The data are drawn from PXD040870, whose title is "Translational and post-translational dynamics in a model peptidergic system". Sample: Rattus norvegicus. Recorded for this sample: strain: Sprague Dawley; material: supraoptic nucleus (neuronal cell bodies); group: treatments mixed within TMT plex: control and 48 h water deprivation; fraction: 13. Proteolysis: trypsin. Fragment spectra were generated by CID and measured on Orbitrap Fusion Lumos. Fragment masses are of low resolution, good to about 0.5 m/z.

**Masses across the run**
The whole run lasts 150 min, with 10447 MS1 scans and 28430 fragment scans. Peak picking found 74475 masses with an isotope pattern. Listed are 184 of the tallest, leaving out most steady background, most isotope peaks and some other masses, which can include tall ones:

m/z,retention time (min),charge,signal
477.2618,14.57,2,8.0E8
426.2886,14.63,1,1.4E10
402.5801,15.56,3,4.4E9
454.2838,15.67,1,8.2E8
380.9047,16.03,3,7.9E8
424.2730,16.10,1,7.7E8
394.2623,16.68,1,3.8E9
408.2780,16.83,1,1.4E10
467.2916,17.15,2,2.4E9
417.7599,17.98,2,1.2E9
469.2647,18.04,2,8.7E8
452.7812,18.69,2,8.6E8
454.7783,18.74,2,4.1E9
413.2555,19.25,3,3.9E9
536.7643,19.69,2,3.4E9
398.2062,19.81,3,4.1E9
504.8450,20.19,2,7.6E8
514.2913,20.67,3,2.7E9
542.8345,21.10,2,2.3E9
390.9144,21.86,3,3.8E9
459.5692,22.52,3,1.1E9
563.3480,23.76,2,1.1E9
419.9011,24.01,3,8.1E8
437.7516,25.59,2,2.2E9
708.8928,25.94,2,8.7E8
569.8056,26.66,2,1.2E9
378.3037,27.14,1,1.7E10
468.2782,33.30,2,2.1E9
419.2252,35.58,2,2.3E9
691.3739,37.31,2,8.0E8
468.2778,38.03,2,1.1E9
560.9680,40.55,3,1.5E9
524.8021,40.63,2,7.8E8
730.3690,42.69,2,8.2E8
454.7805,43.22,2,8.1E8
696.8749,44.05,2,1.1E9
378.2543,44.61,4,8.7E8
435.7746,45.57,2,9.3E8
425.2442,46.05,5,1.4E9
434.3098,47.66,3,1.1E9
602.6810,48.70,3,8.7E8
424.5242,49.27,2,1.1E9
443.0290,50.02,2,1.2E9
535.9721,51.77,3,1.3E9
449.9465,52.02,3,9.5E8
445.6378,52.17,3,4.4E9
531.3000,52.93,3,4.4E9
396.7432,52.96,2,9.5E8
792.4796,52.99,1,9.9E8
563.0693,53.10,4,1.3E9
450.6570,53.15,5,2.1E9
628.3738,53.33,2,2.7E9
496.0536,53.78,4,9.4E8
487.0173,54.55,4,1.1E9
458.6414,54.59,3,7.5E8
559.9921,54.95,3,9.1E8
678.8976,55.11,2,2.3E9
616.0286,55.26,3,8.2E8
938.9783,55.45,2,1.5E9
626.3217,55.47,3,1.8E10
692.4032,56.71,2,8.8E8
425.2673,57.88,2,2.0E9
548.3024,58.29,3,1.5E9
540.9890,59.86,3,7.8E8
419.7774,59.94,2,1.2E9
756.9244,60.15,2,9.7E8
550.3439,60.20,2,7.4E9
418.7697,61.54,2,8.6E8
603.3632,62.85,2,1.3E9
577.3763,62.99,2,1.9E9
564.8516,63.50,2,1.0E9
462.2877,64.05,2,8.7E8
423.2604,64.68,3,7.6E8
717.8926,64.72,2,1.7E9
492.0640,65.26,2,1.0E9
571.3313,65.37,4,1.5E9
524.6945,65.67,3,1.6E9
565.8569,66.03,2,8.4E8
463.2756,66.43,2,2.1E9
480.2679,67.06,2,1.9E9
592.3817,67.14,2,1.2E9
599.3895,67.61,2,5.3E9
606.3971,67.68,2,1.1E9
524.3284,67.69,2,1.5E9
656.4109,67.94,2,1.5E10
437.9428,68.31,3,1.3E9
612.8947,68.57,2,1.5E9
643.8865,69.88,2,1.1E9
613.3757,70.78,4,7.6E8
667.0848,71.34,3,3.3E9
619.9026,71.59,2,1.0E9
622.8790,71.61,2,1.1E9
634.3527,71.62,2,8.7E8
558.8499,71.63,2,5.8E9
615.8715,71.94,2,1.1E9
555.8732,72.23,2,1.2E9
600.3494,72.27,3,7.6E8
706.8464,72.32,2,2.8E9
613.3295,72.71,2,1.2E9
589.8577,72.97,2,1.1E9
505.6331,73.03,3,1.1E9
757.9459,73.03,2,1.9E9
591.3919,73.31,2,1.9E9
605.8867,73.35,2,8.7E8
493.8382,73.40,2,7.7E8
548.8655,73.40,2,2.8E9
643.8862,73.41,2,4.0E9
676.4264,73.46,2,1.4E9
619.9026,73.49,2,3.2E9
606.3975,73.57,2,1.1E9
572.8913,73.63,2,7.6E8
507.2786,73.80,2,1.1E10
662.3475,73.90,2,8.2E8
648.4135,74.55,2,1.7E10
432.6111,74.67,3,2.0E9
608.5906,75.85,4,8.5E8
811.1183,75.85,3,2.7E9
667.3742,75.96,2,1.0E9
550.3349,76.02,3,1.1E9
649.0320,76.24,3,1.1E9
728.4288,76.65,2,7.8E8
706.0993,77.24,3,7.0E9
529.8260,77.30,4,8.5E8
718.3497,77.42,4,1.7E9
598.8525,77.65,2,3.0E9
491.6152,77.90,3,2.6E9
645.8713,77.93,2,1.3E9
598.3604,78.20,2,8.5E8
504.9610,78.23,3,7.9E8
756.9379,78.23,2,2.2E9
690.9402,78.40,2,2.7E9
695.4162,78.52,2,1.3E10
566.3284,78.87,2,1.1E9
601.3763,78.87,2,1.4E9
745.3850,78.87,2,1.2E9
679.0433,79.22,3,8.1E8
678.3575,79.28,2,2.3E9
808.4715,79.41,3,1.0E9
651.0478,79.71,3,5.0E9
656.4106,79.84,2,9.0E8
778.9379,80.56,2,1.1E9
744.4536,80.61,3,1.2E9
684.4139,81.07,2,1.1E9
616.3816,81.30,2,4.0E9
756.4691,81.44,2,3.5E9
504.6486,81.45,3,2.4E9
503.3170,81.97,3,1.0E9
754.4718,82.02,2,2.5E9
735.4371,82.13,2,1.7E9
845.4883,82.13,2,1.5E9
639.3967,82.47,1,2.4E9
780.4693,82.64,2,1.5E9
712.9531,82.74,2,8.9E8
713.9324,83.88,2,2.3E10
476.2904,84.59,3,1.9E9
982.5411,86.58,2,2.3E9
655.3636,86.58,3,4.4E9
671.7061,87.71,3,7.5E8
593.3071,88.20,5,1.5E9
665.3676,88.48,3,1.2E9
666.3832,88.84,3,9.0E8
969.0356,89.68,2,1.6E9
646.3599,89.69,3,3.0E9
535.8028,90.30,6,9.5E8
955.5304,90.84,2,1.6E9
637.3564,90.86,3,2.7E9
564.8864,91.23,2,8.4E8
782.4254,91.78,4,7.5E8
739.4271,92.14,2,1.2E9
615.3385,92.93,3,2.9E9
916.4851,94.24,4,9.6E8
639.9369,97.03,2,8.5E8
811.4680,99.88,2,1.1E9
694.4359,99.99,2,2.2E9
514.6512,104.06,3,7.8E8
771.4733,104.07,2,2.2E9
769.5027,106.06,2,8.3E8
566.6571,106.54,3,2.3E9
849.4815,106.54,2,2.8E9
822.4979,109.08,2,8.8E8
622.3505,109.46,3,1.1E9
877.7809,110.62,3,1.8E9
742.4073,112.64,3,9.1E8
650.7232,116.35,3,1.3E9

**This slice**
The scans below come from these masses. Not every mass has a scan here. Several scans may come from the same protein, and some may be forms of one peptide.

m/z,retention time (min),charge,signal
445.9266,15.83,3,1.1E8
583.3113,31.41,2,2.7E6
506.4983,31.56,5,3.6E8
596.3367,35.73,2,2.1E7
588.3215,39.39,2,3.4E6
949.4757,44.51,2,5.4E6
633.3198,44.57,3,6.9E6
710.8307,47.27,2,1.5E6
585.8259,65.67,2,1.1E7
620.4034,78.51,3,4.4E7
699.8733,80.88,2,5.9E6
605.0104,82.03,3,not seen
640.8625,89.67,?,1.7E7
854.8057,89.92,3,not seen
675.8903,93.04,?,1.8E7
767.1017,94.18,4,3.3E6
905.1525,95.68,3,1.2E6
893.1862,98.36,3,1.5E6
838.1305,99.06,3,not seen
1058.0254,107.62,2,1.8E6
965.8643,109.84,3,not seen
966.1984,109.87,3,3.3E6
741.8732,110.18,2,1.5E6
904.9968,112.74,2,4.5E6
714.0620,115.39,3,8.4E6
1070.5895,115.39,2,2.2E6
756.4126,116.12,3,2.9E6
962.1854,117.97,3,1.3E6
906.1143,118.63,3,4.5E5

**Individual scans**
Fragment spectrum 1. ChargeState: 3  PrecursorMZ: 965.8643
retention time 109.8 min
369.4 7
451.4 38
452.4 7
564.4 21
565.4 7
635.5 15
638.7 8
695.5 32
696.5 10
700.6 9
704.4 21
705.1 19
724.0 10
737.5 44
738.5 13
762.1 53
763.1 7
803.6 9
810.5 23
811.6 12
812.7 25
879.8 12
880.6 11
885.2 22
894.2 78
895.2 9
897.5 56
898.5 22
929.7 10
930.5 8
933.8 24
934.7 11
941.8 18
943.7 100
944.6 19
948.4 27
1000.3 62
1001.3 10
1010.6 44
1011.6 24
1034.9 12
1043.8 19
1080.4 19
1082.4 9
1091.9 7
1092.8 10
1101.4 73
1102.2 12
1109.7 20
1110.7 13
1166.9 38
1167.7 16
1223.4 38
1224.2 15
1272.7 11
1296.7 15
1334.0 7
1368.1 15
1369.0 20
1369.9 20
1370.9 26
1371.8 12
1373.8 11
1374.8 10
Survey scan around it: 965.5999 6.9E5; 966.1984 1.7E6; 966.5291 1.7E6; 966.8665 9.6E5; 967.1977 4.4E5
Candidates, best first:
1. [+304.2071]-K[+304.2071]PGQSWDDTYVLSDMLK[+304.2071] 99%
Source protein: eEF1A lysine and N-terminal methyltransferase (Mettl13, A0A8I5ZV13)
What each peak is: 369.4 b1^2+, 451.4 y1, 452.4 y1 13C, 564.4 y2, 565.4 y2 13C, 695.5 y3, 696.5 y3 13C, 704.4 b7^2+, 737.5 b1, 738.5 b1 13C, 762.1 b8^2+, 803.6 b9-18^2+, 810.5 y4, 811.6 y4 13C, 812.7 b9^2+, 885.2 b10-18^2+, 894.2 b10^2+, 897.5 y5, 898.5 y5 13C, 943.7 b11^2+, 1000.3 b12^2+, 1010.6 y6, 1011.6 y6 13C, 1043.8 b13^2+, 1101.4 b14^2+, 1109.7 y7, 1110.7 y7 13C, 1166.9 b15^2+, 1223.4 b16^2+, 1272.7 y8, 1373.8 y9, 1374.8 y9 13C

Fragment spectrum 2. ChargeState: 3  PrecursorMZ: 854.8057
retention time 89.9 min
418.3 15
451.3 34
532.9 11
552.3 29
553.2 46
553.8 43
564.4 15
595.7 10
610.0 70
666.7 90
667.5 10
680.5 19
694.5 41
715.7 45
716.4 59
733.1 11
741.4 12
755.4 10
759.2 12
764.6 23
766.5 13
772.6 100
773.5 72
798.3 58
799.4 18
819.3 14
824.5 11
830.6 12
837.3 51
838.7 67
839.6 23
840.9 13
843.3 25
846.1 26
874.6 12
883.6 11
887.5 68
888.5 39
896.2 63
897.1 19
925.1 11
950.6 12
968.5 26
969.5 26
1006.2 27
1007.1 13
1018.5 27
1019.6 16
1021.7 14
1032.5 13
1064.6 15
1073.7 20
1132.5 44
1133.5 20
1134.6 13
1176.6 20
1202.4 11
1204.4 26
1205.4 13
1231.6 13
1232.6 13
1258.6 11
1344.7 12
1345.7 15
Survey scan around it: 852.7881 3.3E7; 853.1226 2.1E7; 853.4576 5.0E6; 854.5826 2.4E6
Candidates, best first:
1. [+304.2071]-IHQDGIHILVNMN[+0.9840]GYTK[+304.2071] 75%
Source protein: UDP-N-acetylglucosamine--peptide N-acetylglucosaminyltransferase 110 kDa subunit (Ogt, P56558), if the peptide is right
What each peak is: 418.3 b1, 451.3 y1, 552.3 y2, 553.2 b7^2+, 610.0 b8^2+, 666.7 b9^2+, 715.7 y16^3+ or b10^2+, 755.4 y4-17, 772.6 y4, 798.3 y11^2+ or b4, 838.7 b12^2+, 887.5 y5, 888.5 y5 13C, 896.2 b13^2+, 950.6 b6-18, 968.5 b6, 1006.2 b15^2+, 1018.5 y6, 1019.6 y6 13C, 1132.5 y7, 1133.5 y7 13C, 1231.6 y8, 1344.7 y9

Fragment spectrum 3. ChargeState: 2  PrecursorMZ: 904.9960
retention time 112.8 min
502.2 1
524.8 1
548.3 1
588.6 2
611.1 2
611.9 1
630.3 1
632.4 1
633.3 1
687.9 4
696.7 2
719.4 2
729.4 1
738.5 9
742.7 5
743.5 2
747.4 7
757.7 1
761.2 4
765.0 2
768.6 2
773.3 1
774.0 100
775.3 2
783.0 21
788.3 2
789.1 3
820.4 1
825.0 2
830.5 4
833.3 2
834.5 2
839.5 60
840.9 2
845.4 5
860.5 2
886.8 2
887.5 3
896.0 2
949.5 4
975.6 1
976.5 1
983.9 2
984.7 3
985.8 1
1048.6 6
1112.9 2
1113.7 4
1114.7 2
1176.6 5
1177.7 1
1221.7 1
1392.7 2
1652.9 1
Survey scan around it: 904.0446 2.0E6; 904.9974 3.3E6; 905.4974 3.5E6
Candidates, best first:
1. [+304.2071]-ELTATEVQSETALL 90%
Source protein: Tenascin (Tnc, A0A8I6ARC1)
What each peak is: 719.4 b4, 783.0 b12^2+, 860.5 y8, 896.0 parent-18^2+, 949.5 b6, 1048.6 b7, 1176.6 b8, 1177.7 b8 13C, 1392.7 b10

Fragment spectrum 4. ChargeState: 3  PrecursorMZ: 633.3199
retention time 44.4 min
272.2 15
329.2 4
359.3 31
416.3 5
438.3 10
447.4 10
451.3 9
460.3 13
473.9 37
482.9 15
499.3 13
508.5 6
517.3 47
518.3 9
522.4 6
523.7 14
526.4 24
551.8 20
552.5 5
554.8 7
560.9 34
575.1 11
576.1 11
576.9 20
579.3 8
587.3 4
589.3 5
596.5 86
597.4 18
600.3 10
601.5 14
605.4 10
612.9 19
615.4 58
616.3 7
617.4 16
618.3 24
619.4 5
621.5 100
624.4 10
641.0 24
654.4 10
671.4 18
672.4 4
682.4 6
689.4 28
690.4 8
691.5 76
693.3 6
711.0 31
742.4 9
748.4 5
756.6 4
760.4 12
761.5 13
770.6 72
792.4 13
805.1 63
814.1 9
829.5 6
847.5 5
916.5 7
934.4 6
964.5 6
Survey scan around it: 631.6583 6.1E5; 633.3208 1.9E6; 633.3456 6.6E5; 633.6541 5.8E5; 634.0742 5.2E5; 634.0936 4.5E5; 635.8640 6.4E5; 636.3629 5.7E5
Candidates, best first:
1. [+304.2071]-GSDEVTASSAATGTSPR 99%
Source protein: Calpastatin (Cast, P27321)
What each peak is: 272.2 y2, 359.3 y3, 460.3 y4, 499.3 y5-18, 517.3 y5, 518.3 y5 13C, 526.4 b8^2+, 560.9 b9-18^2+, 596.5 b10-18^2+, 600.3 y6-18, 605.4 b10^2+, 618.3 y6, 619.4 y6 13C, 641.0 b11^2+, 671.4 y7-18, 682.4 b12-18^2+, 689.4 y7, 690.4 y7 13C, 691.5 b12^2+, 693.3 b4, 711.0 b13-18^2+, 742.4 y8-18, 760.4 y8, 761.5 b14-18^2+, 770.6 b14^2+, 792.4 b5, 805.1 b15-18^2+, 814.1 b15^2+, 829.5 y9-18, 847.5 y9, 916.5 y10-18, 934.4 y10, 964.5 b7

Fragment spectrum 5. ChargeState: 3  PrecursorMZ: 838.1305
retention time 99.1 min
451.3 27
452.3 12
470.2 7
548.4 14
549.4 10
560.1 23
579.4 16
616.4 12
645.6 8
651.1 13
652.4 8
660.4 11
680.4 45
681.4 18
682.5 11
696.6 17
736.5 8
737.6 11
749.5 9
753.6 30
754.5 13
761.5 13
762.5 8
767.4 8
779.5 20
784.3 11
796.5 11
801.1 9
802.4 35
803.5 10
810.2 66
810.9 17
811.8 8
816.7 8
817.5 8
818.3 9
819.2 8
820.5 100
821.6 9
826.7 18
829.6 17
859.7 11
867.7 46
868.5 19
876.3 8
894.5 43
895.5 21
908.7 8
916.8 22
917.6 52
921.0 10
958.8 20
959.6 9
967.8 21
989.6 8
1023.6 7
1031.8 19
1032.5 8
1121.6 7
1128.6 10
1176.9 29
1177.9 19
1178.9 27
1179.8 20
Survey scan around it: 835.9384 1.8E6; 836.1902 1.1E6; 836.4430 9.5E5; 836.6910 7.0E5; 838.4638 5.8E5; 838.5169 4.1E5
Candidates, best first:
1. [+304.2071]-AIYHTLN[+0.9840]LC[+57.0215]NIDVTQK[+304.2071] 95%
Source protein: V-type proton ATPase 116 kDa subunit a 1 (Atp6v0a1, P25286)
What each peak is: 451.3 y1, 560.1 b7^2+, 579.4 y2, 616.4 b8^2+, 652.4 b3, 680.4 y3, 681.4 y3 13C, 696.6 b9^2+, 753.6 b10^2+, 761.5 y4-18 or a4, 779.5 y4, 801.1 b11-18^2+, 810.2 b11^2+, 867.7 b12^2+, 894.5 y5, 895.5 y5 13C, 967.8 b14^2+, 989.6 y6-18, 1031.8 b15^2+, 1121.6 y7

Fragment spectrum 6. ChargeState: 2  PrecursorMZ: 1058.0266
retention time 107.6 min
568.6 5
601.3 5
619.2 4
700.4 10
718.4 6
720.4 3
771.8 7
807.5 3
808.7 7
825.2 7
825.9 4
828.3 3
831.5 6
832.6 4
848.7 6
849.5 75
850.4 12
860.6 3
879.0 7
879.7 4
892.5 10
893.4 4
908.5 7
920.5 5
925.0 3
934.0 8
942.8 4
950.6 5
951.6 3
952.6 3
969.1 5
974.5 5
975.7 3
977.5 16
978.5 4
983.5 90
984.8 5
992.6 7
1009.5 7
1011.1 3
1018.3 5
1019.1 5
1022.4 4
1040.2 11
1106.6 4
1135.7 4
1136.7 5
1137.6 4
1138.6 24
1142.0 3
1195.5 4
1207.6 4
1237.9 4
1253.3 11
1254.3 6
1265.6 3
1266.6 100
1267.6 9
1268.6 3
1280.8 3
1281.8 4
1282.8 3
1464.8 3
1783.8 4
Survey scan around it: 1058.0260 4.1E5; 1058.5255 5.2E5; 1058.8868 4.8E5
Candidates, best first:
1. [+304.2071]-AASADSTTEGAPTDGFTVL 99%
Source protein: Core histone macro-H2A.1 (Macroh2a1, Q02874)
What each peak is: 720.4 b5, 807.5 b6, 831.5 y8-18, 849.5 y8, 850.4 y8 13C, 908.5 b7, 920.5 y9, 977.5 y10, 978.5 y10 13C, 1009.5 b8, 1106.6 y11, 1138.6 b9, 1195.5 b10, 1207.6 y12, 1266.6 b11, 1267.6 b11 13C, 1464.8 b13, 1783.8 b16

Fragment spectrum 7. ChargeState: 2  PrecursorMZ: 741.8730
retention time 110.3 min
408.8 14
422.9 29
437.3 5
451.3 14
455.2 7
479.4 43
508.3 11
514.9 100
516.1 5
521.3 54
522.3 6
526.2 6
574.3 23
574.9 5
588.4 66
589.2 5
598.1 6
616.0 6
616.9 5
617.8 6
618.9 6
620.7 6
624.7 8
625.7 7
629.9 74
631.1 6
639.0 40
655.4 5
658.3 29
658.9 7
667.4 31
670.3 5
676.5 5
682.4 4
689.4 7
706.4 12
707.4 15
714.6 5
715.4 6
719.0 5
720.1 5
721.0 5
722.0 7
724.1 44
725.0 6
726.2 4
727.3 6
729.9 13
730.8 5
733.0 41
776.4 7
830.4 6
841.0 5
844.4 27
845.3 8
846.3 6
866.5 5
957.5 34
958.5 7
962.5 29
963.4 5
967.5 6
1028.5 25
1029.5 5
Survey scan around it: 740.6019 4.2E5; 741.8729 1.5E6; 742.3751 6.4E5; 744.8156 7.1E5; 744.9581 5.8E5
Candidates, best first:
1. [+304.2071]-TDWHLAFTGM 99%
Source protein: Protein PRRC1 (Prrc1, Q3T1I4)
What each peak is: 437.3 y4-18, 455.2 y4, 479.4 b5^2+, 508.3 y5-18, 514.9 b6^2+, 521.3 b2, 522.3 b2 13C, 526.2 y5, 588.4 b7^2+, 639.0 b8^2+, 667.4 b9^2+, 689.4 b3-18, 707.4 b3, 733.0 parent-18^2+, 776.4 y7, 844.4 b4, 845.3 b4 13C, 957.5 b5, 958.5 b5 13C, 962.5 y8, 963.4 y8 13C, 1028.5 b6, 1029.5 b6 13C

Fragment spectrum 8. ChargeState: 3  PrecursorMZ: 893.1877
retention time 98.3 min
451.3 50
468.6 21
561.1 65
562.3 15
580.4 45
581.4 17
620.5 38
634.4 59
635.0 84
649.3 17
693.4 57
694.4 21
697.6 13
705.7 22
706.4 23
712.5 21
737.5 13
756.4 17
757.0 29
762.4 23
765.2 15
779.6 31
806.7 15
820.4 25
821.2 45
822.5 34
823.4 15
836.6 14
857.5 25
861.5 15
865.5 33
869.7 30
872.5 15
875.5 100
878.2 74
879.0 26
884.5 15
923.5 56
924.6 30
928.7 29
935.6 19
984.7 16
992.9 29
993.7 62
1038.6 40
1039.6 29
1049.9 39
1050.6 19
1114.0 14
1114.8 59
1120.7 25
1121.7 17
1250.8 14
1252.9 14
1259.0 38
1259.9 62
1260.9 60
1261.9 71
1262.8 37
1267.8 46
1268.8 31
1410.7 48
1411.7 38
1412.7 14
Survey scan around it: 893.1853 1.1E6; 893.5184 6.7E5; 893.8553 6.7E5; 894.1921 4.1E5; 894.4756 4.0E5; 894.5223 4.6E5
Candidates, best first:
1. [+304.2071]-K[+304.2071]VVGQFPFQDTELEK[+304.2071] 99%
Source protein: Exocyst complex component (Exoc6b, A0ABK0M2U2)
What each peak is: 451.3 y1, 468.6 b3^2+, 561.1 b5^2+, 580.4 y2, 581.4 y2 13C, 634.4 b6^2+, 693.4 y3, 694.4 y3 13C, 705.7 y9^2+, 737.5 b1, 756.4 b8^2+, 779.6 y10^2+, 820.4 b9^2+, 822.5 y4, 823.4 y4 13C, 836.6 b2, 878.2 b10^2+, 923.5 y5, 924.6 y5 13C, 928.7 b11^2+, 935.6 b3, 992.9 b12^2+, 1038.6 y6, 1039.6 y6 13C, 1049.9 b13^2+, 1114.0 b14^2+, 1120.7 b5, 1121.7 b5 13C, 1250.8 b6-17, 1267.8 b6, 1268.8 b6 13C, 1410.7 y9, 1411.7 y9 13C

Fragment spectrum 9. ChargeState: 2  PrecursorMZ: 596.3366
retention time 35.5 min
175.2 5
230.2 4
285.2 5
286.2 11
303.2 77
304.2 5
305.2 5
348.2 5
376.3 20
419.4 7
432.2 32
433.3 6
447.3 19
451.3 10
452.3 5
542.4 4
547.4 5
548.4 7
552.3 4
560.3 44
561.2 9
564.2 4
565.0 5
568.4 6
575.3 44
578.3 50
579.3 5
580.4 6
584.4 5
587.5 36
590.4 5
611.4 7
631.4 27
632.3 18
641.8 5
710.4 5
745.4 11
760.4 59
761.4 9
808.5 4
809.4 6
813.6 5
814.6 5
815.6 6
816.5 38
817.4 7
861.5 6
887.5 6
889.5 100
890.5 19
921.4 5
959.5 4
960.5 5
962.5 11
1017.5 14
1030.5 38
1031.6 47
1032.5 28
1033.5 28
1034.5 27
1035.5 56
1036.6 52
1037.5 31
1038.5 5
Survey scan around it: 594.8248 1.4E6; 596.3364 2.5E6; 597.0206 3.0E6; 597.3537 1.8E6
Candidates, best first:
1. [+304.2071]-AAIAEEQR 99%
Source protein: Coiled-coil domain-containing protein 91 (Ccdc91, Q6AY97)
What each peak is: 175.2 y1, 285.2 y2-18, 286.2 y2-17, 303.2 y2, 348.2 a1, 376.3 b1, 432.2 y3, 433.3 y3 13C, 447.3 b2, 542.4 b3-18, 560.3 b3, 561.2 y4, 587.5 parent-18^2+, 631.4 b4, 745.4 y6, 760.4 b5, 761.4 b5 13C, 816.5 y7, 817.4 y7 13C, 861.5 a6, 889.5 b6, 890.5 b6 13C, 1017.5 b7

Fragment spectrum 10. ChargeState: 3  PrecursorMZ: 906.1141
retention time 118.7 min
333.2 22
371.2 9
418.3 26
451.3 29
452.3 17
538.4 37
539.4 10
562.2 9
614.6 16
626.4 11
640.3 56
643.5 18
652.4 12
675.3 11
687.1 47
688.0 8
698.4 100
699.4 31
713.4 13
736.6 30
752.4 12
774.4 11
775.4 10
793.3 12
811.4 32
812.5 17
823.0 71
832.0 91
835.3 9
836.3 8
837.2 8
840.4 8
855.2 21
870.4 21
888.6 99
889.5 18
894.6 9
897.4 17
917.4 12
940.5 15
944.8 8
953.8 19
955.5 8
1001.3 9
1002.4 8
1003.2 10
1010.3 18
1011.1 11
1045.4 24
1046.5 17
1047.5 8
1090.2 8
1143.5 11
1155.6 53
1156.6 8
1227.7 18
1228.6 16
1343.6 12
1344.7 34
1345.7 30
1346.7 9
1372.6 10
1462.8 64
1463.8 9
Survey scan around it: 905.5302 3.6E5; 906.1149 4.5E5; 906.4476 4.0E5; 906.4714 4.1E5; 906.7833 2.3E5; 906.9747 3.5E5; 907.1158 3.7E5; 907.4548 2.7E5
Candidates, best first:
1. [+304.2071]-LC[+47.9847]GSGFQSIVSGC[+57.0215]QEIC[+57.0215]SK[+304.2071] 85%
Source protein: 3-ketoacyl-CoA thiolase, mitochondrial (Acaa2, P13437)
What each peak is: 418.3 b1, 451.3 y1, 538.4 y2, 539.4 y2 13C, 626.4 b3, 643.5 y8^2+, 687.1 y9^2+, 698.4 y3, 699.4 y3 13C, 713.4 b4, 736.6 y10^2+, 752.4 b5-18, 793.3 y11^2+, 811.4 y4, 812.5 y4 13C, 888.6 b14^2+, 917.4 b6, 940.5 y5, 1010.3 b16^2+, 1045.4 b7, 1046.5 b7 13C, 1090.2 b17^2+, 1228.6 y7, 1344.7 b10, 1345.7 b10 13C, 1372.6 y9

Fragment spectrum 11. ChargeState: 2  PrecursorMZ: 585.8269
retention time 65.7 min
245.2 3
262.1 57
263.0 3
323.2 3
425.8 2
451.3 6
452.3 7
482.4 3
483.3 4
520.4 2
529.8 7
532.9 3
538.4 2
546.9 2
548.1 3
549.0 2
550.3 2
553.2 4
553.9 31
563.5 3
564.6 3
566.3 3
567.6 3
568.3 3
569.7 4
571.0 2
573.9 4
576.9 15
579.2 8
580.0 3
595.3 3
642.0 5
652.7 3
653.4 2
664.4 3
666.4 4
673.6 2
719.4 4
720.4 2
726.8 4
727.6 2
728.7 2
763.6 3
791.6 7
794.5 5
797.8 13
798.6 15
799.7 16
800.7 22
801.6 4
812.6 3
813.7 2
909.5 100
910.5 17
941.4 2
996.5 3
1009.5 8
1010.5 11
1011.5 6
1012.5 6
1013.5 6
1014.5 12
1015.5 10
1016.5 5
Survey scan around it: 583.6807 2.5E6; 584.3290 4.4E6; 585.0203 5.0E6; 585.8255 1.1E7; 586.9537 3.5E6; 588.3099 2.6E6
Candidates, best first:
1. [+304.2071]-FTLQDSR 95%
Source protein: Pleckstrin homology domain containing B2 (Plekhb2, A0A8I6AN59)
What each peak is: 262.1 y2, 452.3 b1, 553.2 b2, 576.9 parent-18^2+, 666.4 b3, 719.4 y6, 720.4 y6 13C, 794.5 b4, 909.5 b5, 910.5 b5 13C, 996.5 b6

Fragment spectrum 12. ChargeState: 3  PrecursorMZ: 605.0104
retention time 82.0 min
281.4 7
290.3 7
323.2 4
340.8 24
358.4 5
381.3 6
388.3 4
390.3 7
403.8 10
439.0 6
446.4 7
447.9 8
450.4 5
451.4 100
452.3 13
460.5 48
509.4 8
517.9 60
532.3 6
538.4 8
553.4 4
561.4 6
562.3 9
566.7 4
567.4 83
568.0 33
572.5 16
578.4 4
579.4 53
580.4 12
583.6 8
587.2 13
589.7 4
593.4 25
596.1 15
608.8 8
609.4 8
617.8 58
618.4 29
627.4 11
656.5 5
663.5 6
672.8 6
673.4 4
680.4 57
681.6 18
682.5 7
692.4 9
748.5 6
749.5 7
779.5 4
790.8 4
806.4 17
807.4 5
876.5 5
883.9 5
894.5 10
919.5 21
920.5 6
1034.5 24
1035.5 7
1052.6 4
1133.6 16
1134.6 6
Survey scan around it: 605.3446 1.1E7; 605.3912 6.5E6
Relative to scan 5, this peptide measures about 699.36 Da lighter. Recurring here: that scan's y1, y2, y3, y4 and y5. Moved by the same mass, divided by the ion's charge: that scan's b10^2+ to 403.8 (b4^2+ here), b11^2+ to 460.5 (b5^2+ here), b12^2+ to 517.9 (b6^2+ here), b14^2+ to 617.8 (b8^2+ here).
Candidates, best first:
1. [+304.2071]-NLC[+57.0215]NIDVTQK[+304.2071] 99%
Source protein: V-type proton ATPase 116 kDa subunit a 1 (Atp6v0a1, P25286)
What each peak is: 290.3 y2^2+, 340.8 y3^2+, 390.3 y4^2+, 403.8 b4^2+, 447.9 y5^2+, 451.4 y1, 452.3 y1 13C, 460.5 b5^2+, 517.9 b6^2+, 532.3 b2, 562.3 y2-17, 567.4 b7^2+, 579.4 y2, 580.4 y2 13C, 608.8 b8-18^2+, 617.8 b8^2+, 663.5 y3-17, 680.4 y3, 681.6 y3 13C, 692.4 b3, 779.5 y4, 806.4 b4, 807.4 b4 13C, 876.5 y5-18, 894.5 y5, 919.5 b5, 920.5 b5 13C, 1034.5 b6, 1035.5 b6 13C, 1133.6 b7, 1134.6 b7 13C

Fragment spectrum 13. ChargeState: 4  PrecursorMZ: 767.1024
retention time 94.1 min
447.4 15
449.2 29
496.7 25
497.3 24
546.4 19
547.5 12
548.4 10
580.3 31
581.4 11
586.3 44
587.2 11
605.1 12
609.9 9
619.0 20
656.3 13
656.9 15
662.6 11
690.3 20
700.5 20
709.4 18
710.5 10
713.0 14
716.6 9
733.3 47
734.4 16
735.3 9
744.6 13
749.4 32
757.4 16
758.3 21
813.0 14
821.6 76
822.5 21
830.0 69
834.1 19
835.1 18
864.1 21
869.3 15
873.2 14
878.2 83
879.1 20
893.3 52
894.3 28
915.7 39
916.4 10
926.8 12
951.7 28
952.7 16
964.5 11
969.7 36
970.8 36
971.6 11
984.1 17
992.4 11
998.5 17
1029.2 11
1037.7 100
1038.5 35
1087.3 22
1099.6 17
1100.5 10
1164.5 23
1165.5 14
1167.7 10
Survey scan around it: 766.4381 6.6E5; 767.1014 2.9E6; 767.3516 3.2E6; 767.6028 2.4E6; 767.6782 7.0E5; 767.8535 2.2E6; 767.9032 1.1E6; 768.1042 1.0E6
Candidates, best first:
1. [+304.2071]-GLAYC[+57.0215]ETHYNQLFGDVC[+57.0215]FHC[+57.0215]NR 99%
Source protein: LIM and senescent cell antigen-like-containing domain protein (RGD1560732_predicted, A6K3T2)
What each peak is: 447.4 a2 or y6^2+, 449.2 y3, 496.7 y7^2+, 546.4 b3, 586.3 y4, 587.2 y4 13C, 619.0 b8^2+, 656.3 y10^2+ or y15^3+, 700.5 b9^2+, 709.4 b4, 710.5 b4 13C, 713.0 y11^2+, 733.3 y5, 734.4 y5 13C, 757.4 b10^2+, 821.6 b11^2+, 834.1 y13^2+, 878.2 b12^2+, 893.3 y6, 894.3 y6 13C, 915.7 y14^2+, 951.7 b13^2+, 984.1 y15^2+, 992.4 y7, 998.5 b6, 1037.7 b15^2+, 1087.3 b16^2+, 1099.6 b7, 1100.5 b7 13C, 1164.5 y9, 1165.5 y9 13C

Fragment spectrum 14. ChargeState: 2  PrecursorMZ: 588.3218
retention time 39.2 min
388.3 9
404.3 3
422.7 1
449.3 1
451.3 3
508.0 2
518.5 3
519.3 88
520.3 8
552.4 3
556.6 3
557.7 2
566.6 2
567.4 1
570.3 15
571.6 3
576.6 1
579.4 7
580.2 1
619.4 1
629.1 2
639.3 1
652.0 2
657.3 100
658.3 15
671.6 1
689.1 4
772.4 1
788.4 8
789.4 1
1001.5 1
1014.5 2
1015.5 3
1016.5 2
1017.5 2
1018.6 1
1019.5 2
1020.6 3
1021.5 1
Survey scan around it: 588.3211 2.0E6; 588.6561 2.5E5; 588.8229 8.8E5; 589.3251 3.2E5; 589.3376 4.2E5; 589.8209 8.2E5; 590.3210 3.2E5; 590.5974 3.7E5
Candidates, best first:
1. [+304.2071]-VDPGDNVR 95%
Source protein: Ectopic P-granules 5 autophagy tethering factor (Epg5, A0A0G2JZ84)
What each peak is: 388.3 y3, 404.3 b1, 519.3 b2, 520.3 b2 13C, 579.4 parent-18^2+, 657.3 y6, 658.3 y6 13C, 788.4 b5, 789.4 b5 13C

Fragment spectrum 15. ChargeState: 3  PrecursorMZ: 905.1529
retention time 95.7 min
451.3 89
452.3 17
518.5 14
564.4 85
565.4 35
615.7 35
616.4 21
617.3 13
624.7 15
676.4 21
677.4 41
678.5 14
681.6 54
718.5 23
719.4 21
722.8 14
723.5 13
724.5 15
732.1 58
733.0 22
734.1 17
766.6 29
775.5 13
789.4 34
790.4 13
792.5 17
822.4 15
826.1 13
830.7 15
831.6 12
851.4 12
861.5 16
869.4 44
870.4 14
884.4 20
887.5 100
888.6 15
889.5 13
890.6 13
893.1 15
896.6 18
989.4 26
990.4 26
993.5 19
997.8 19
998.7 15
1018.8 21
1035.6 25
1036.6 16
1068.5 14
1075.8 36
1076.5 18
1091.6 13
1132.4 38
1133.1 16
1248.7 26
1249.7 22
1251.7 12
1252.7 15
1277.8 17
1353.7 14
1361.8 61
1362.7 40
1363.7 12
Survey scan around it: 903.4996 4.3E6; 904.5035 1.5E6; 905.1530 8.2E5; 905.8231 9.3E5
Candidates, best first:
1. [+304.2071]-QLAQDESTAITSEQN[+0.9840]DILK[+304.2071] 90%
2. [+304.2071]-QLAQDESTAITSEQ[+0.9840]NDILK[+304.2071] 10%
Positional isomers that this scan does not fully resolve.
Source protein: Proline-rich coiled-coil 2C (Prrc2c, A0A8I6G6W8)
What each peak is (first sequence): 451.3 y1, 452.3 y1 13C, 564.4 y2, 565.4 y2 13C, 615.7 b9-18^2+, 624.7 b9^2+, 677.4 y3, 678.5 y3 13C, 681.6 b10^2+, 732.1 b11^2+, 766.6 b12-18^2+, 775.5 b12^2+ or y4-17, 792.5 y4, 989.4 b6, 1035.6 y6, 1036.6 y6 13C, 1075.8 b17^2+, 1076.5 b7, 1132.4 b18^2+, 1248.7 b9, 1249.7 b9 13C, 1251.7 y8, 1361.8 b10, 1362.7 b10 13C

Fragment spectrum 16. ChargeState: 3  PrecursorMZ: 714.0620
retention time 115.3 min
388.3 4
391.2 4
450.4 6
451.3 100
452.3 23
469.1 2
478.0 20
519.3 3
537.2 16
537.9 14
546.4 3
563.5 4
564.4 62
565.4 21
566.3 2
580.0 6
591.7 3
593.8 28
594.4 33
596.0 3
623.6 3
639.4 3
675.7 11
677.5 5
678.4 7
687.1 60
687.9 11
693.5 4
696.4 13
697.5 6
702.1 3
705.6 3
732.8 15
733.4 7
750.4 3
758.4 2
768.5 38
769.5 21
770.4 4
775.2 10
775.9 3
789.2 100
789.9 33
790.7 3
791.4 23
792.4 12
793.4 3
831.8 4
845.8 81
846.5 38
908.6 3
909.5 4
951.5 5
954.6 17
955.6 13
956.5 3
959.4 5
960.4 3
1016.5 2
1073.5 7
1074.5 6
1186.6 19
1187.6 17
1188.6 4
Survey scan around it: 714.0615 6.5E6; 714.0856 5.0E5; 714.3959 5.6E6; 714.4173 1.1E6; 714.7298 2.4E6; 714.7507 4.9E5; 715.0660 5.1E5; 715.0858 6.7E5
Candidates, best first:
1. [+304.2071]-GQDDAPAGGIWGFIK[+304.2071] 99%
Source protein: Protein PRRC1 (Prrc1, Q3T1I4)
What each peak is: 451.3 y1, 452.3 y1 13C, 478.0 y5^2+, 537.2 b9^2+, 546.4 y2-18, 564.4 y2, 565.4 y2 13C, 593.8 b10^2+, 675.7 y10^2+, 687.1 b11^2+, 693.5 y3-18, 750.4 y4-18, 768.5 y4, 769.5 y4 13C, 789.2 b13^2+, 791.4 b5, 792.4 b5 13C, 845.8 b14^2+, 954.6 y5, 955.6 y5 13C, 959.4 b7, 960.4 b7 13C, 1016.5 b8, 1073.5 b9, 1074.5 b9 13C, 1186.6 b10, 1187.6 b10 13C

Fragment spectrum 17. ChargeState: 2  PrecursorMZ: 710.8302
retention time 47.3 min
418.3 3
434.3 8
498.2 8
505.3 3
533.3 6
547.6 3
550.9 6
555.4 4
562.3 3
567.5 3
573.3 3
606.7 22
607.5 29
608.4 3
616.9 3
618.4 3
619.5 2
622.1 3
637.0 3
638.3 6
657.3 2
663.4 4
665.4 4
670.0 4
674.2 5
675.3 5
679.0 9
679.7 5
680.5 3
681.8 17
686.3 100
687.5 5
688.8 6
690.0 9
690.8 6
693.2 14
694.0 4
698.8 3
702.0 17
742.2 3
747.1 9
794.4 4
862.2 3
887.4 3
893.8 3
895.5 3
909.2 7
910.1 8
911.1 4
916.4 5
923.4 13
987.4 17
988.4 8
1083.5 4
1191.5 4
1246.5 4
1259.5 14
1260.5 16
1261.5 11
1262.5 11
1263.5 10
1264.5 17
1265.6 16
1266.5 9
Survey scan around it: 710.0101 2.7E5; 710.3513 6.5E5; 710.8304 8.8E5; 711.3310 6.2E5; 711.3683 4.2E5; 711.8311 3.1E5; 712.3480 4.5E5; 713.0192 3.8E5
Candidates, best first:
1. [+304.2071]-EAGTMEC[+57.0215]YR 90%
Source protein: protein-tyrosine-phosphatase (Ptprk, A0ABK0LF19)
What each peak is: 434.3 b1, 498.2 y3, 505.3 b2, 562.3 b3, 663.4 b4, 702.0 parent-18^2+, 794.4 b5, 916.4 y7, 923.4 b6, 987.4 y8, 988.4 y8 13C, 1083.5 b7, 1246.5 b8

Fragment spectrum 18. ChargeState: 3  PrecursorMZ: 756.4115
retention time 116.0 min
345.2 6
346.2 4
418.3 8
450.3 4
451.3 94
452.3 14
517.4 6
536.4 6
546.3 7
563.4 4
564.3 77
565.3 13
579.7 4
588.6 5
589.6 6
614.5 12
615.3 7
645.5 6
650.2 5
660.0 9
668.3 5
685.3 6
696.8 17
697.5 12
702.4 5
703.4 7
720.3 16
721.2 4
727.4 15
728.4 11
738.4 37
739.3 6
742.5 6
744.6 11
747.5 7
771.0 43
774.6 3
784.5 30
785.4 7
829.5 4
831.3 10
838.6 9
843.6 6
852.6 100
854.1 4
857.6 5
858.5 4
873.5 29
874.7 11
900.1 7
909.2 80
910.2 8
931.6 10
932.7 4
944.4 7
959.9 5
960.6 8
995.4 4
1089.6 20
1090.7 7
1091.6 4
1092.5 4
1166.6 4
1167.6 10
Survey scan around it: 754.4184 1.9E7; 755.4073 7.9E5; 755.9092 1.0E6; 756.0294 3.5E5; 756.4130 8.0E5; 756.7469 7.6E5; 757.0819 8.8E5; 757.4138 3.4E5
Candidates, best first:
1. [+304.2071]-IVQDLSESC[+57.0215]FGYLK[+304.2071] 99%
Source protein: Conserved oligomeric Golgi complex subunit 2 (Cog2, A6KJ08)
What each peak is: 418.3 b1, 451.3 y1, 452.3 y1 13C, 517.4 b2, 564.3 y2, 565.3 y2 13C, 660.0 b9-18^2+, 727.4 y3, 771.0 b11^2+, 784.5 y4, 785.4 y4 13C, 852.6 b12^2+, 873.5 b5, 874.7 b5 13C, 909.2 b13^2+, 931.6 y5, 932.7 y5 13C, 960.6 b6, 1089.6 b7, 1090.7 b7 13C

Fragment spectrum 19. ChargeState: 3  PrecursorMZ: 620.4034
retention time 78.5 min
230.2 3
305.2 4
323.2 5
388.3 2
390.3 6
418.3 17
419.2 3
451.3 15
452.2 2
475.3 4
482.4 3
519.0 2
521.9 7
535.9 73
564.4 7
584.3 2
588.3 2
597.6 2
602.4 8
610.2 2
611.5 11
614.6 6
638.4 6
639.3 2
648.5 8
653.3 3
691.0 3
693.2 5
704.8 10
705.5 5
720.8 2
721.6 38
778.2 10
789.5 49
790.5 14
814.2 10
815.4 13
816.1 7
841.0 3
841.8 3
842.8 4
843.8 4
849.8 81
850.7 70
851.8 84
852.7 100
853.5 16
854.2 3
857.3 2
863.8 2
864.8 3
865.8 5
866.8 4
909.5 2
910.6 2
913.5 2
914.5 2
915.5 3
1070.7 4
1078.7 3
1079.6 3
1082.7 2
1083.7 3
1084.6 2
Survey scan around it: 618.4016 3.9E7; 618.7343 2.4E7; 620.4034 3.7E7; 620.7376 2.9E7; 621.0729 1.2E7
Candidates, best first:
1. [+304.2071]-IGYK[+304.2071]PQLK[+304.2071] 99%
Source protein: Anaphase-promoting complex subunit CDC26 (Cdc26, Q6YDN7)
What each peak is: 390.3 a1, 418.3 b1, 419.2 b1 13C, 451.3 y1, 452.2 y1 13C, 475.3 b2, 535.9 b4^2+, 564.4 y2, 611.5 y5^2+, 638.4 b3, 639.3 b3 13C, 648.5 b6^2+, 704.8 b7^2+, 721.6 y7^2+, 789.5 y4, 790.5 y4 13C, 1070.7 b4

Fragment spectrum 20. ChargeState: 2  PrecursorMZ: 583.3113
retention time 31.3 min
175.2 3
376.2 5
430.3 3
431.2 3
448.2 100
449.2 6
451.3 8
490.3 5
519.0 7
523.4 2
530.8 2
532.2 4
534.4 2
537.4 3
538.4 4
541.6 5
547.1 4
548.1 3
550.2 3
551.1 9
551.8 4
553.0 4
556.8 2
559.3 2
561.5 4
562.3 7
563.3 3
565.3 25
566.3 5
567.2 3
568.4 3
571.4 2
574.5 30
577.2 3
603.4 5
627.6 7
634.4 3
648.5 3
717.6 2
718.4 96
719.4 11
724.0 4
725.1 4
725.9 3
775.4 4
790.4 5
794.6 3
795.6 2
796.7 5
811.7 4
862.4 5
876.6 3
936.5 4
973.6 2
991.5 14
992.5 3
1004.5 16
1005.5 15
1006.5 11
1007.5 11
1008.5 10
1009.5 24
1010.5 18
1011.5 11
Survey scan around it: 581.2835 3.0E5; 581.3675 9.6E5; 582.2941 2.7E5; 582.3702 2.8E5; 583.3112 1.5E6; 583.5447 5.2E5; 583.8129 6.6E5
Candidates, best first:
1. [+304.2071]-ANLDGSER 99%
Source protein: Low-density lipoprotein receptor-related protein 4 (Lrp4, Q9QYP1)
What each peak is: 175.2 y1, 376.2 b1, 430.3 y4-18, 431.2 y4-17, 448.2 y4, 449.2 y4 13C, 490.3 b2, 574.5 parent-18^2+, 603.4 b3, 718.4 b4, 719.4 b4 13C, 775.4 b5, 790.4 y7, 862.4 b6, 973.6 b7-18, 991.5 b7, 992.5 b7 13C

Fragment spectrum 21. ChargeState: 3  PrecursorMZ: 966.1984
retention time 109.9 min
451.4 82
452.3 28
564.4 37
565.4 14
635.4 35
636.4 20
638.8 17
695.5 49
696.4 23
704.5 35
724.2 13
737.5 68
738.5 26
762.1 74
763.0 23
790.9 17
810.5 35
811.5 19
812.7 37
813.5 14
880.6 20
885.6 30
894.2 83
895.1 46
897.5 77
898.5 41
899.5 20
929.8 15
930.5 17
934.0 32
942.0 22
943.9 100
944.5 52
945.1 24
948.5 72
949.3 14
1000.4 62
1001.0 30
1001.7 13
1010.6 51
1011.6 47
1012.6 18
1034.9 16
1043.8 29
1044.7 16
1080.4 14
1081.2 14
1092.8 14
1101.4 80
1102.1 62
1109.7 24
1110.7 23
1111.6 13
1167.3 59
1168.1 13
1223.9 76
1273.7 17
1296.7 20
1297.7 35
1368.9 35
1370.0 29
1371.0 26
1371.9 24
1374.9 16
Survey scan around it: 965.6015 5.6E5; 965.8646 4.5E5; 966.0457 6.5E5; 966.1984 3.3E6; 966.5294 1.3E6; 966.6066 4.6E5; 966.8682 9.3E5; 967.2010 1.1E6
Candidates, best first:
1. [+304.2071]-K[+304.2071]PGQSWDDTYVLSDMLK[+304.2071] as its M+1 isotope 90%
2. [+304.2071]-K[+304.2071]PGQ[+0.9840]SWDDTYVLSDMLK[+304.2071] 5%
The 1 Da shift has two readings: isotope or deamidation.
Source protein: eEF1A lysine and N-terminal methyltransferase (Mettl13, A0A8I5ZV13)
What each peak is (first sequence): 451.4 y1, 452.3 y1 13C, 564.4 y2, 565.4 y2 13C, 695.5 y3, 696.4 y3 13C, 704.5 b7^2+, 737.5 b1, 738.5 b1 13C, 762.1 b8^2+, 810.5 y4, 811.5 y4 13C, 812.7 b9^2+, 894.2 b10^2+, 897.5 y5, 898.5 y5 13C, 943.9 b11^2+, 1000.4 b12^2+, 1001.7 b4-18, 1010.6 y6, 1043.8 b13^2+, 1080.4 y16^2+, 1101.4 b14^2+, 1109.7 y7

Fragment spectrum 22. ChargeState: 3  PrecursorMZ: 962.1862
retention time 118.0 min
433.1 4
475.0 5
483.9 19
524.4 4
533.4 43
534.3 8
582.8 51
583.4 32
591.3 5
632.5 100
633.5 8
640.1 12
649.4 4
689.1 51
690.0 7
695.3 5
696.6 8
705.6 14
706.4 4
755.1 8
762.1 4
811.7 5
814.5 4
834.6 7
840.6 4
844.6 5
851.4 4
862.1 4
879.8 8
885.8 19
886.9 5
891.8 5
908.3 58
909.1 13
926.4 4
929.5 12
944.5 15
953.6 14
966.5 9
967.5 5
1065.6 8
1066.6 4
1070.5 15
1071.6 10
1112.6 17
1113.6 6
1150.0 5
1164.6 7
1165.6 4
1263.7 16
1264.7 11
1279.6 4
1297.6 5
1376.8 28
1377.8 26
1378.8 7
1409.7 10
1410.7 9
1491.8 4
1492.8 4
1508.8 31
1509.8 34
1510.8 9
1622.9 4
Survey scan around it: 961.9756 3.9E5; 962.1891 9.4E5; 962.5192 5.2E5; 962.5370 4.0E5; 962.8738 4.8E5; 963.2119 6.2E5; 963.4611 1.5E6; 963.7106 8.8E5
Candidates, best first:
1. [+304.2071]-ACVSMLGVPVDPDTLHATLRLCLR 55%
Source protein: E3 ubiquitin-protein ligase HUWE1 (Huwe1, P51593), if the peptide is right
What each peak is: 483.9 b7^2+, 533.4 b8^2+, 689.1 b11^2+, 755.1 y13^2+, 862.1 y15^2+, 966.5 b7, 967.5 b7 13C, 1376.8 b11, 1377.8 b11 13C, 1491.8 y13-17, 1492.8 y13-17 13C, 1508.8 y13, 1509.8 y13 13C

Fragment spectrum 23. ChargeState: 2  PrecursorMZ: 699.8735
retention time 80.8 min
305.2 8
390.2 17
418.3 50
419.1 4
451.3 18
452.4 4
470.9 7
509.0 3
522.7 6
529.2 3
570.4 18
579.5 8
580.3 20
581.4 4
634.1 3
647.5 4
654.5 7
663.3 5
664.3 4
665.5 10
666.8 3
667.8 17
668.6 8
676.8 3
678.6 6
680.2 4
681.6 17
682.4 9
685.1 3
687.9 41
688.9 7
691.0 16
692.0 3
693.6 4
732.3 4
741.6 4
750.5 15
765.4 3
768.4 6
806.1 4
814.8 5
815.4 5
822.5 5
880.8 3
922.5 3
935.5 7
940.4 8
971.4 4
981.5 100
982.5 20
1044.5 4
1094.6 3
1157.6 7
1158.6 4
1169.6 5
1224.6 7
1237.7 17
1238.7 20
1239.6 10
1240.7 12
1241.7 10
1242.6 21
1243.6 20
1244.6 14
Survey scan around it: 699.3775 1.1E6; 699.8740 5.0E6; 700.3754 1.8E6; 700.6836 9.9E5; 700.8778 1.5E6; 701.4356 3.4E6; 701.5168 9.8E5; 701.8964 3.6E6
Candidates, best first:
1. [+304.2071]-LPSYGLC[+57.0215]ER 50%
Source protein: Calcium-binding and coiled-coil domain-containing protein 1 (Calcoco1, Q66HR5), if the peptide is right
What each peak is: 390.2 a1, 418.3 b1, 691.0 parent-18^2+, 765.4 b4, 822.5 b5, 935.5 b6, 981.5 y8, 982.5 y8 13C, 1224.6 b8

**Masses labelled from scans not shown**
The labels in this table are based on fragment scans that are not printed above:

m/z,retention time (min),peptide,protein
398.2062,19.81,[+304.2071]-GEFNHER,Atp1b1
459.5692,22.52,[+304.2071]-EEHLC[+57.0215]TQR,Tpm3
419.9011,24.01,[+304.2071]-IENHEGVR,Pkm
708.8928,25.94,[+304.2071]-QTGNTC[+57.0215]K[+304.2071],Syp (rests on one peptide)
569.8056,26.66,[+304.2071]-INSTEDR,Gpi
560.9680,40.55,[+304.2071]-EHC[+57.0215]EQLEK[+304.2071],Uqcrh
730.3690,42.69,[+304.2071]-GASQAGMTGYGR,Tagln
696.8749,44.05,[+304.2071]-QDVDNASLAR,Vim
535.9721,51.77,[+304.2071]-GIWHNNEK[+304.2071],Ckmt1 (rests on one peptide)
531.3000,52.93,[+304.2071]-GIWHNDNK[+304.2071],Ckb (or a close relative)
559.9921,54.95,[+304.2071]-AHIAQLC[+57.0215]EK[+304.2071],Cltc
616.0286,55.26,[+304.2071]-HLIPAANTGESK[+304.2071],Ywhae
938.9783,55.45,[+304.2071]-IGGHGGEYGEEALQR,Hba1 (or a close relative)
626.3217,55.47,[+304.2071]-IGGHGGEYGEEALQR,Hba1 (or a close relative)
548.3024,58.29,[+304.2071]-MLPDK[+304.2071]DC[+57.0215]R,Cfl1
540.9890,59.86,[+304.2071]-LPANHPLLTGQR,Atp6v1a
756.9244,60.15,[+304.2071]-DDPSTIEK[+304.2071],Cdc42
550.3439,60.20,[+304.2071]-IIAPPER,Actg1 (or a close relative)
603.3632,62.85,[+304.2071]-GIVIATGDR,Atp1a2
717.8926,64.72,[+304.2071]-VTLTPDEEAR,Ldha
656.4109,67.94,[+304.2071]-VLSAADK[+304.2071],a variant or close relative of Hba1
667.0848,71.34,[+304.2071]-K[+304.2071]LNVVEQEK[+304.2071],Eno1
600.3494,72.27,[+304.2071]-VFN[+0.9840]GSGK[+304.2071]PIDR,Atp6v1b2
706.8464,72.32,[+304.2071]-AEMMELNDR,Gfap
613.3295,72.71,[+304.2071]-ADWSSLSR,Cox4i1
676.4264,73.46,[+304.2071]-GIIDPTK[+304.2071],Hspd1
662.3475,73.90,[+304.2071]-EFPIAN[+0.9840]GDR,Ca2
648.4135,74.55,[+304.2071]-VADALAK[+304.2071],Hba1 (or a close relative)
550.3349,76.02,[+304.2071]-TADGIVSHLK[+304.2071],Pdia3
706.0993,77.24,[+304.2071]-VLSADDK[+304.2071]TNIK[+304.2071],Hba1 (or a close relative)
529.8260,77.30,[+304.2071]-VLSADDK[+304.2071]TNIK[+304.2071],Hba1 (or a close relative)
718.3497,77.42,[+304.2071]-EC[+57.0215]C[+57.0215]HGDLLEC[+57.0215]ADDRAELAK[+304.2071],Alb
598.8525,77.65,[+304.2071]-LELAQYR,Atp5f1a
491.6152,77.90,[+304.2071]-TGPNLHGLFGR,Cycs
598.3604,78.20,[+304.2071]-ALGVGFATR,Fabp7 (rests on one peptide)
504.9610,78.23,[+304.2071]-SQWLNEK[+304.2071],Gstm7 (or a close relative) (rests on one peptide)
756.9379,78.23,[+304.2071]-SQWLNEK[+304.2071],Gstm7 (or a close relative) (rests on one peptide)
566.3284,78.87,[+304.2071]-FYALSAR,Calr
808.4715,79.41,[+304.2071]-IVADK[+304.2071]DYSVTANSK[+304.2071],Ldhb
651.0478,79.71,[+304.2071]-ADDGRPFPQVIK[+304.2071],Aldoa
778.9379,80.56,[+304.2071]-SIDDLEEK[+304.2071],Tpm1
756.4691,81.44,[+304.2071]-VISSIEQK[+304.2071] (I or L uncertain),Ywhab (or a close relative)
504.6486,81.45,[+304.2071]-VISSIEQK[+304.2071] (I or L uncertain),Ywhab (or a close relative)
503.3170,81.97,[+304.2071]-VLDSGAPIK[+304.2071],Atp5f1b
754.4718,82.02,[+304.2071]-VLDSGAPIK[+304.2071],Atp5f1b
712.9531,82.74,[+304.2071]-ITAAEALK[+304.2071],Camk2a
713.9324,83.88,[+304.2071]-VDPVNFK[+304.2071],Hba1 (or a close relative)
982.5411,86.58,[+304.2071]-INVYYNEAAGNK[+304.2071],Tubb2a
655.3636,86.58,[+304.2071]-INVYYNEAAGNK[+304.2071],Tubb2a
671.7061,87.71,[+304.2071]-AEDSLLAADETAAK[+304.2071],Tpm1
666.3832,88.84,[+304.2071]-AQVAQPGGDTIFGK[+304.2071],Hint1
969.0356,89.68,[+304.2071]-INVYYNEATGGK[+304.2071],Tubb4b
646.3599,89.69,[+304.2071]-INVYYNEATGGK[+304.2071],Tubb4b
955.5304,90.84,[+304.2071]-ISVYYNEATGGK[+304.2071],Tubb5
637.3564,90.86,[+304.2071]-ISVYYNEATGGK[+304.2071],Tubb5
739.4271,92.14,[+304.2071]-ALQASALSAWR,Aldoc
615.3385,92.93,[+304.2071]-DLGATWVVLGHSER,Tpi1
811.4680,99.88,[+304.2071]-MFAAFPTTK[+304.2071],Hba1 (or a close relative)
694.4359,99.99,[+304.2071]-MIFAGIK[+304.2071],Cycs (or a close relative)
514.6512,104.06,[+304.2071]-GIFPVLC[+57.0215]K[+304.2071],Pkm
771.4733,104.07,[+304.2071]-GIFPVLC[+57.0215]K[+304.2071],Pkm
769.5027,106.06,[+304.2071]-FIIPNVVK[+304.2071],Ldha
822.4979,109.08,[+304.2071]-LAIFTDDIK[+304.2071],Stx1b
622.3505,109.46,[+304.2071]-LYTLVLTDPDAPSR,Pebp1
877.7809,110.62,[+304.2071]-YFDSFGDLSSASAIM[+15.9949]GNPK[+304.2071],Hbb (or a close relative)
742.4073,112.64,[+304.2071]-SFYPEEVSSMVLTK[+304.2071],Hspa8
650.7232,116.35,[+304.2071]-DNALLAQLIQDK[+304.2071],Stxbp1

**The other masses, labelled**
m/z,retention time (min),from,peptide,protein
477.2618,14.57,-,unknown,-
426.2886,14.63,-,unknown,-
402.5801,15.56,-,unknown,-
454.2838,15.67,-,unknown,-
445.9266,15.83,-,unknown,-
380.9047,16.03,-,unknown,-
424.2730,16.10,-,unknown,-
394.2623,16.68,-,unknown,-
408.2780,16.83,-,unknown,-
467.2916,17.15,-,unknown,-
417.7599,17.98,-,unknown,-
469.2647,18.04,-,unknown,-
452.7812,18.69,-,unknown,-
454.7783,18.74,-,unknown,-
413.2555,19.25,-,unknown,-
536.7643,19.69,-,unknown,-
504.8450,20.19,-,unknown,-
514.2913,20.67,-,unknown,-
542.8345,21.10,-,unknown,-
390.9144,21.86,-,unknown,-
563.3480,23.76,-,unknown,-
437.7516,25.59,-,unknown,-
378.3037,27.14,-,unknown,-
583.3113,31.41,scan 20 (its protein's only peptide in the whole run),[+304.2071]-ANLDGSER,Lrp4 (rests on one peptide)
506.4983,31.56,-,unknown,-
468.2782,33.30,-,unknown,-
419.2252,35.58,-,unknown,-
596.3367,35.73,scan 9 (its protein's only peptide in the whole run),[+304.2071]-AAIAEEQR,Ccdc91 (rests on one peptide)
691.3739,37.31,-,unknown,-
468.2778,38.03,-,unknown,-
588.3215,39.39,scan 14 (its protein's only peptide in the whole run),[+304.2071]-VDPGDNVR,Epg5 (rests on one peptide)
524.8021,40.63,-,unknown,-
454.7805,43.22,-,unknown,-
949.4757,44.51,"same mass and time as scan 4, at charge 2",[+304.2071]-GSDEVTASSAATGTSPR,Cast
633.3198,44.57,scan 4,[+304.2071]-GSDEVTASSAATGTSPR,Cast
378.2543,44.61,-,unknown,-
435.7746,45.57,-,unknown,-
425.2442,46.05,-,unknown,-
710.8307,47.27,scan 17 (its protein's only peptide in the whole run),[+304.2071]-EAGTMEC[+57.0215]YR,Ptprk (rests on one peptide)
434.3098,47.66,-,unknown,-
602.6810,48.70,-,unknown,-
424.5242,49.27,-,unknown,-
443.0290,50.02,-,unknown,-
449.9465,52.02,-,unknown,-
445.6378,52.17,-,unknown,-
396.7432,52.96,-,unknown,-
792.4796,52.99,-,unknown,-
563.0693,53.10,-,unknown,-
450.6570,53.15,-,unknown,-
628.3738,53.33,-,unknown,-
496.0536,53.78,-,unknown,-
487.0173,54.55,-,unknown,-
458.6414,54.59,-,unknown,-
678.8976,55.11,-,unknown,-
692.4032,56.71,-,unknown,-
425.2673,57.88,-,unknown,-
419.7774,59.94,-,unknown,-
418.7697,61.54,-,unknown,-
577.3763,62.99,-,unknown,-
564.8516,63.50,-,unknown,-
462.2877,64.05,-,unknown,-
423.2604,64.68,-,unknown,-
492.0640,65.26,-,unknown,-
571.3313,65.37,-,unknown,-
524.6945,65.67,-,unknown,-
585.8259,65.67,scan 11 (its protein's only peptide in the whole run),[+304.2071]-FTLQDSR,Plekhb2 (rests on one peptide)
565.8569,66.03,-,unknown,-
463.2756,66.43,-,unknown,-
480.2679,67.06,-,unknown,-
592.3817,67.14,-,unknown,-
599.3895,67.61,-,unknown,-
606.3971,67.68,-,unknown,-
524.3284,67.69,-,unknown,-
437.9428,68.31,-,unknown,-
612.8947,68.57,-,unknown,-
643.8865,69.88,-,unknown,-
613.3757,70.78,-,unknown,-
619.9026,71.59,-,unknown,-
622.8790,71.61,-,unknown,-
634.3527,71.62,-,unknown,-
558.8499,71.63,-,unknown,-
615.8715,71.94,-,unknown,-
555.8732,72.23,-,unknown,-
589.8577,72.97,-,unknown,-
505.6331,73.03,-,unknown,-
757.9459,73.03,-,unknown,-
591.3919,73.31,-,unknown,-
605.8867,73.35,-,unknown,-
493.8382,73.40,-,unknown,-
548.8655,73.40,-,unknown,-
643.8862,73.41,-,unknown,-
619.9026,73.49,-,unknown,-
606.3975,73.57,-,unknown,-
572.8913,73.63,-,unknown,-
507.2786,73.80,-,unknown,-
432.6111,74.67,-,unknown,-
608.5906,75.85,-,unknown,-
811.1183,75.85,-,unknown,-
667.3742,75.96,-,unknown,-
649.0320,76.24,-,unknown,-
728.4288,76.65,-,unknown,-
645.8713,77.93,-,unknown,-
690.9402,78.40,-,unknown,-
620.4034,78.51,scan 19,[+304.2071]-IGYK[+304.2071]PQLK[+304.2071],Cdc26
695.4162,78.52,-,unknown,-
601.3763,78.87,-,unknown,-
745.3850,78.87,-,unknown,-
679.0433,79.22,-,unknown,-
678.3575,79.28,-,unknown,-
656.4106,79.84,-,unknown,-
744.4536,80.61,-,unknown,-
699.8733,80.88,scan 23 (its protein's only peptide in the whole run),[+304.2071]-LPSYGLC[+57.0215]ER (uncertain),"Calcoco1, if the peptide is right (rests on one peptide)"
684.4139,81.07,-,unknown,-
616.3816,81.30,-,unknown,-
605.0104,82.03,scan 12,[+304.2071]-NLC[+57.0215]NIDVTQK[+304.2071],Atp6v0a1
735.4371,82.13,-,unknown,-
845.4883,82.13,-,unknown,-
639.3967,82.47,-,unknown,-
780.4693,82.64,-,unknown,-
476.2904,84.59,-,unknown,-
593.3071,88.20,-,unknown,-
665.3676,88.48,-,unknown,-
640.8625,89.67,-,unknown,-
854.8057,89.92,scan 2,[+304.2071]-IHQDGIHILVNMN[+0.9840]GYTK[+304.2071] (uncertain),"Ogt, if the peptide is right"
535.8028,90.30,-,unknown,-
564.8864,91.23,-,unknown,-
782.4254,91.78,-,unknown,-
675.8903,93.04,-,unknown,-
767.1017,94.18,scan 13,[+304.2071]-GLAYC[+57.0215]ETHYNQLFGDVC[+57.0215]FHC[+57.0215]NR,LIM and senescent cell antigen-like-containing domain protein (A6K3T2)
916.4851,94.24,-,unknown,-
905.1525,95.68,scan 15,[+304.2071]-QLAQDESTAITSEQN[+0.9840]DILK[+304.2071] (site uncertain),Prrc2c
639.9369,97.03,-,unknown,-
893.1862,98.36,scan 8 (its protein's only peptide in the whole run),[+304.2071]-K[+304.2071]VVGQFPFQDTELEK[+304.2071],Exoc6b (rests on one peptide)
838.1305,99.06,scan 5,[+304.2071]-AIYHTLN[+0.9840]LC[+57.0215]NIDVTQK[+304.2071],Atp6v0a1
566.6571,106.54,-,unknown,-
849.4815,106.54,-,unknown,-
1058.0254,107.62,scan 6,[+304.2071]-AASADSTTEGAPTDGFTVL,Macroh2a1
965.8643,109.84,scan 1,[+304.2071]-K[+304.2071]PGQSWDDTYVLSDMLK[+304.2071],Mettl13
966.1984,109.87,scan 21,[+304.2071]-K[+304.2071]PGQSWDDTYVLSDMLK[+304.2071] as its M+1 isotope,Mettl13
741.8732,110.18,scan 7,[+304.2071]-TDWHLAFTGM,Prrc1
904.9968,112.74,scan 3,[+304.2071]-ELTATEVQSETALL,Tnc
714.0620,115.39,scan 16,[+304.2071]-GQDDAPAGGIWGFIK[+304.2071],Prrc1
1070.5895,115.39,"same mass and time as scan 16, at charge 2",[+304.2071]-GQDDAPAGGIWGFIK[+304.2071],Prrc1
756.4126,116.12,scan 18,[+304.2071]-IVQDLSESC[+57.0215]FGYLK[+304.2071],Cog2
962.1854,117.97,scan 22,[+304.2071]-ACVSMLGVPVDPDTLHATLRLCLR (uncertain),"Huwe1, if the peptide is right"
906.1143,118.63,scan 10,[+304.2071]-LC[+47.9847]GSGFQSIVSGC[+57.0215]QEIC[+57.0215]SK[+304.2071],Acaa2

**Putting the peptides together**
- Scans 5 and 12: 2 peptides of V-type proton ATPase 116 kDa subunit a 1 (Atp6v0a1, P25286). These scans cover residues 302-317 of its 838 residues.
- Scans 7 and 16: 2 peptides of Protein PRRC1 (Prrc1, Q3T1I4). These scans cover residues 202-216 and 408-417 of its 443 residues.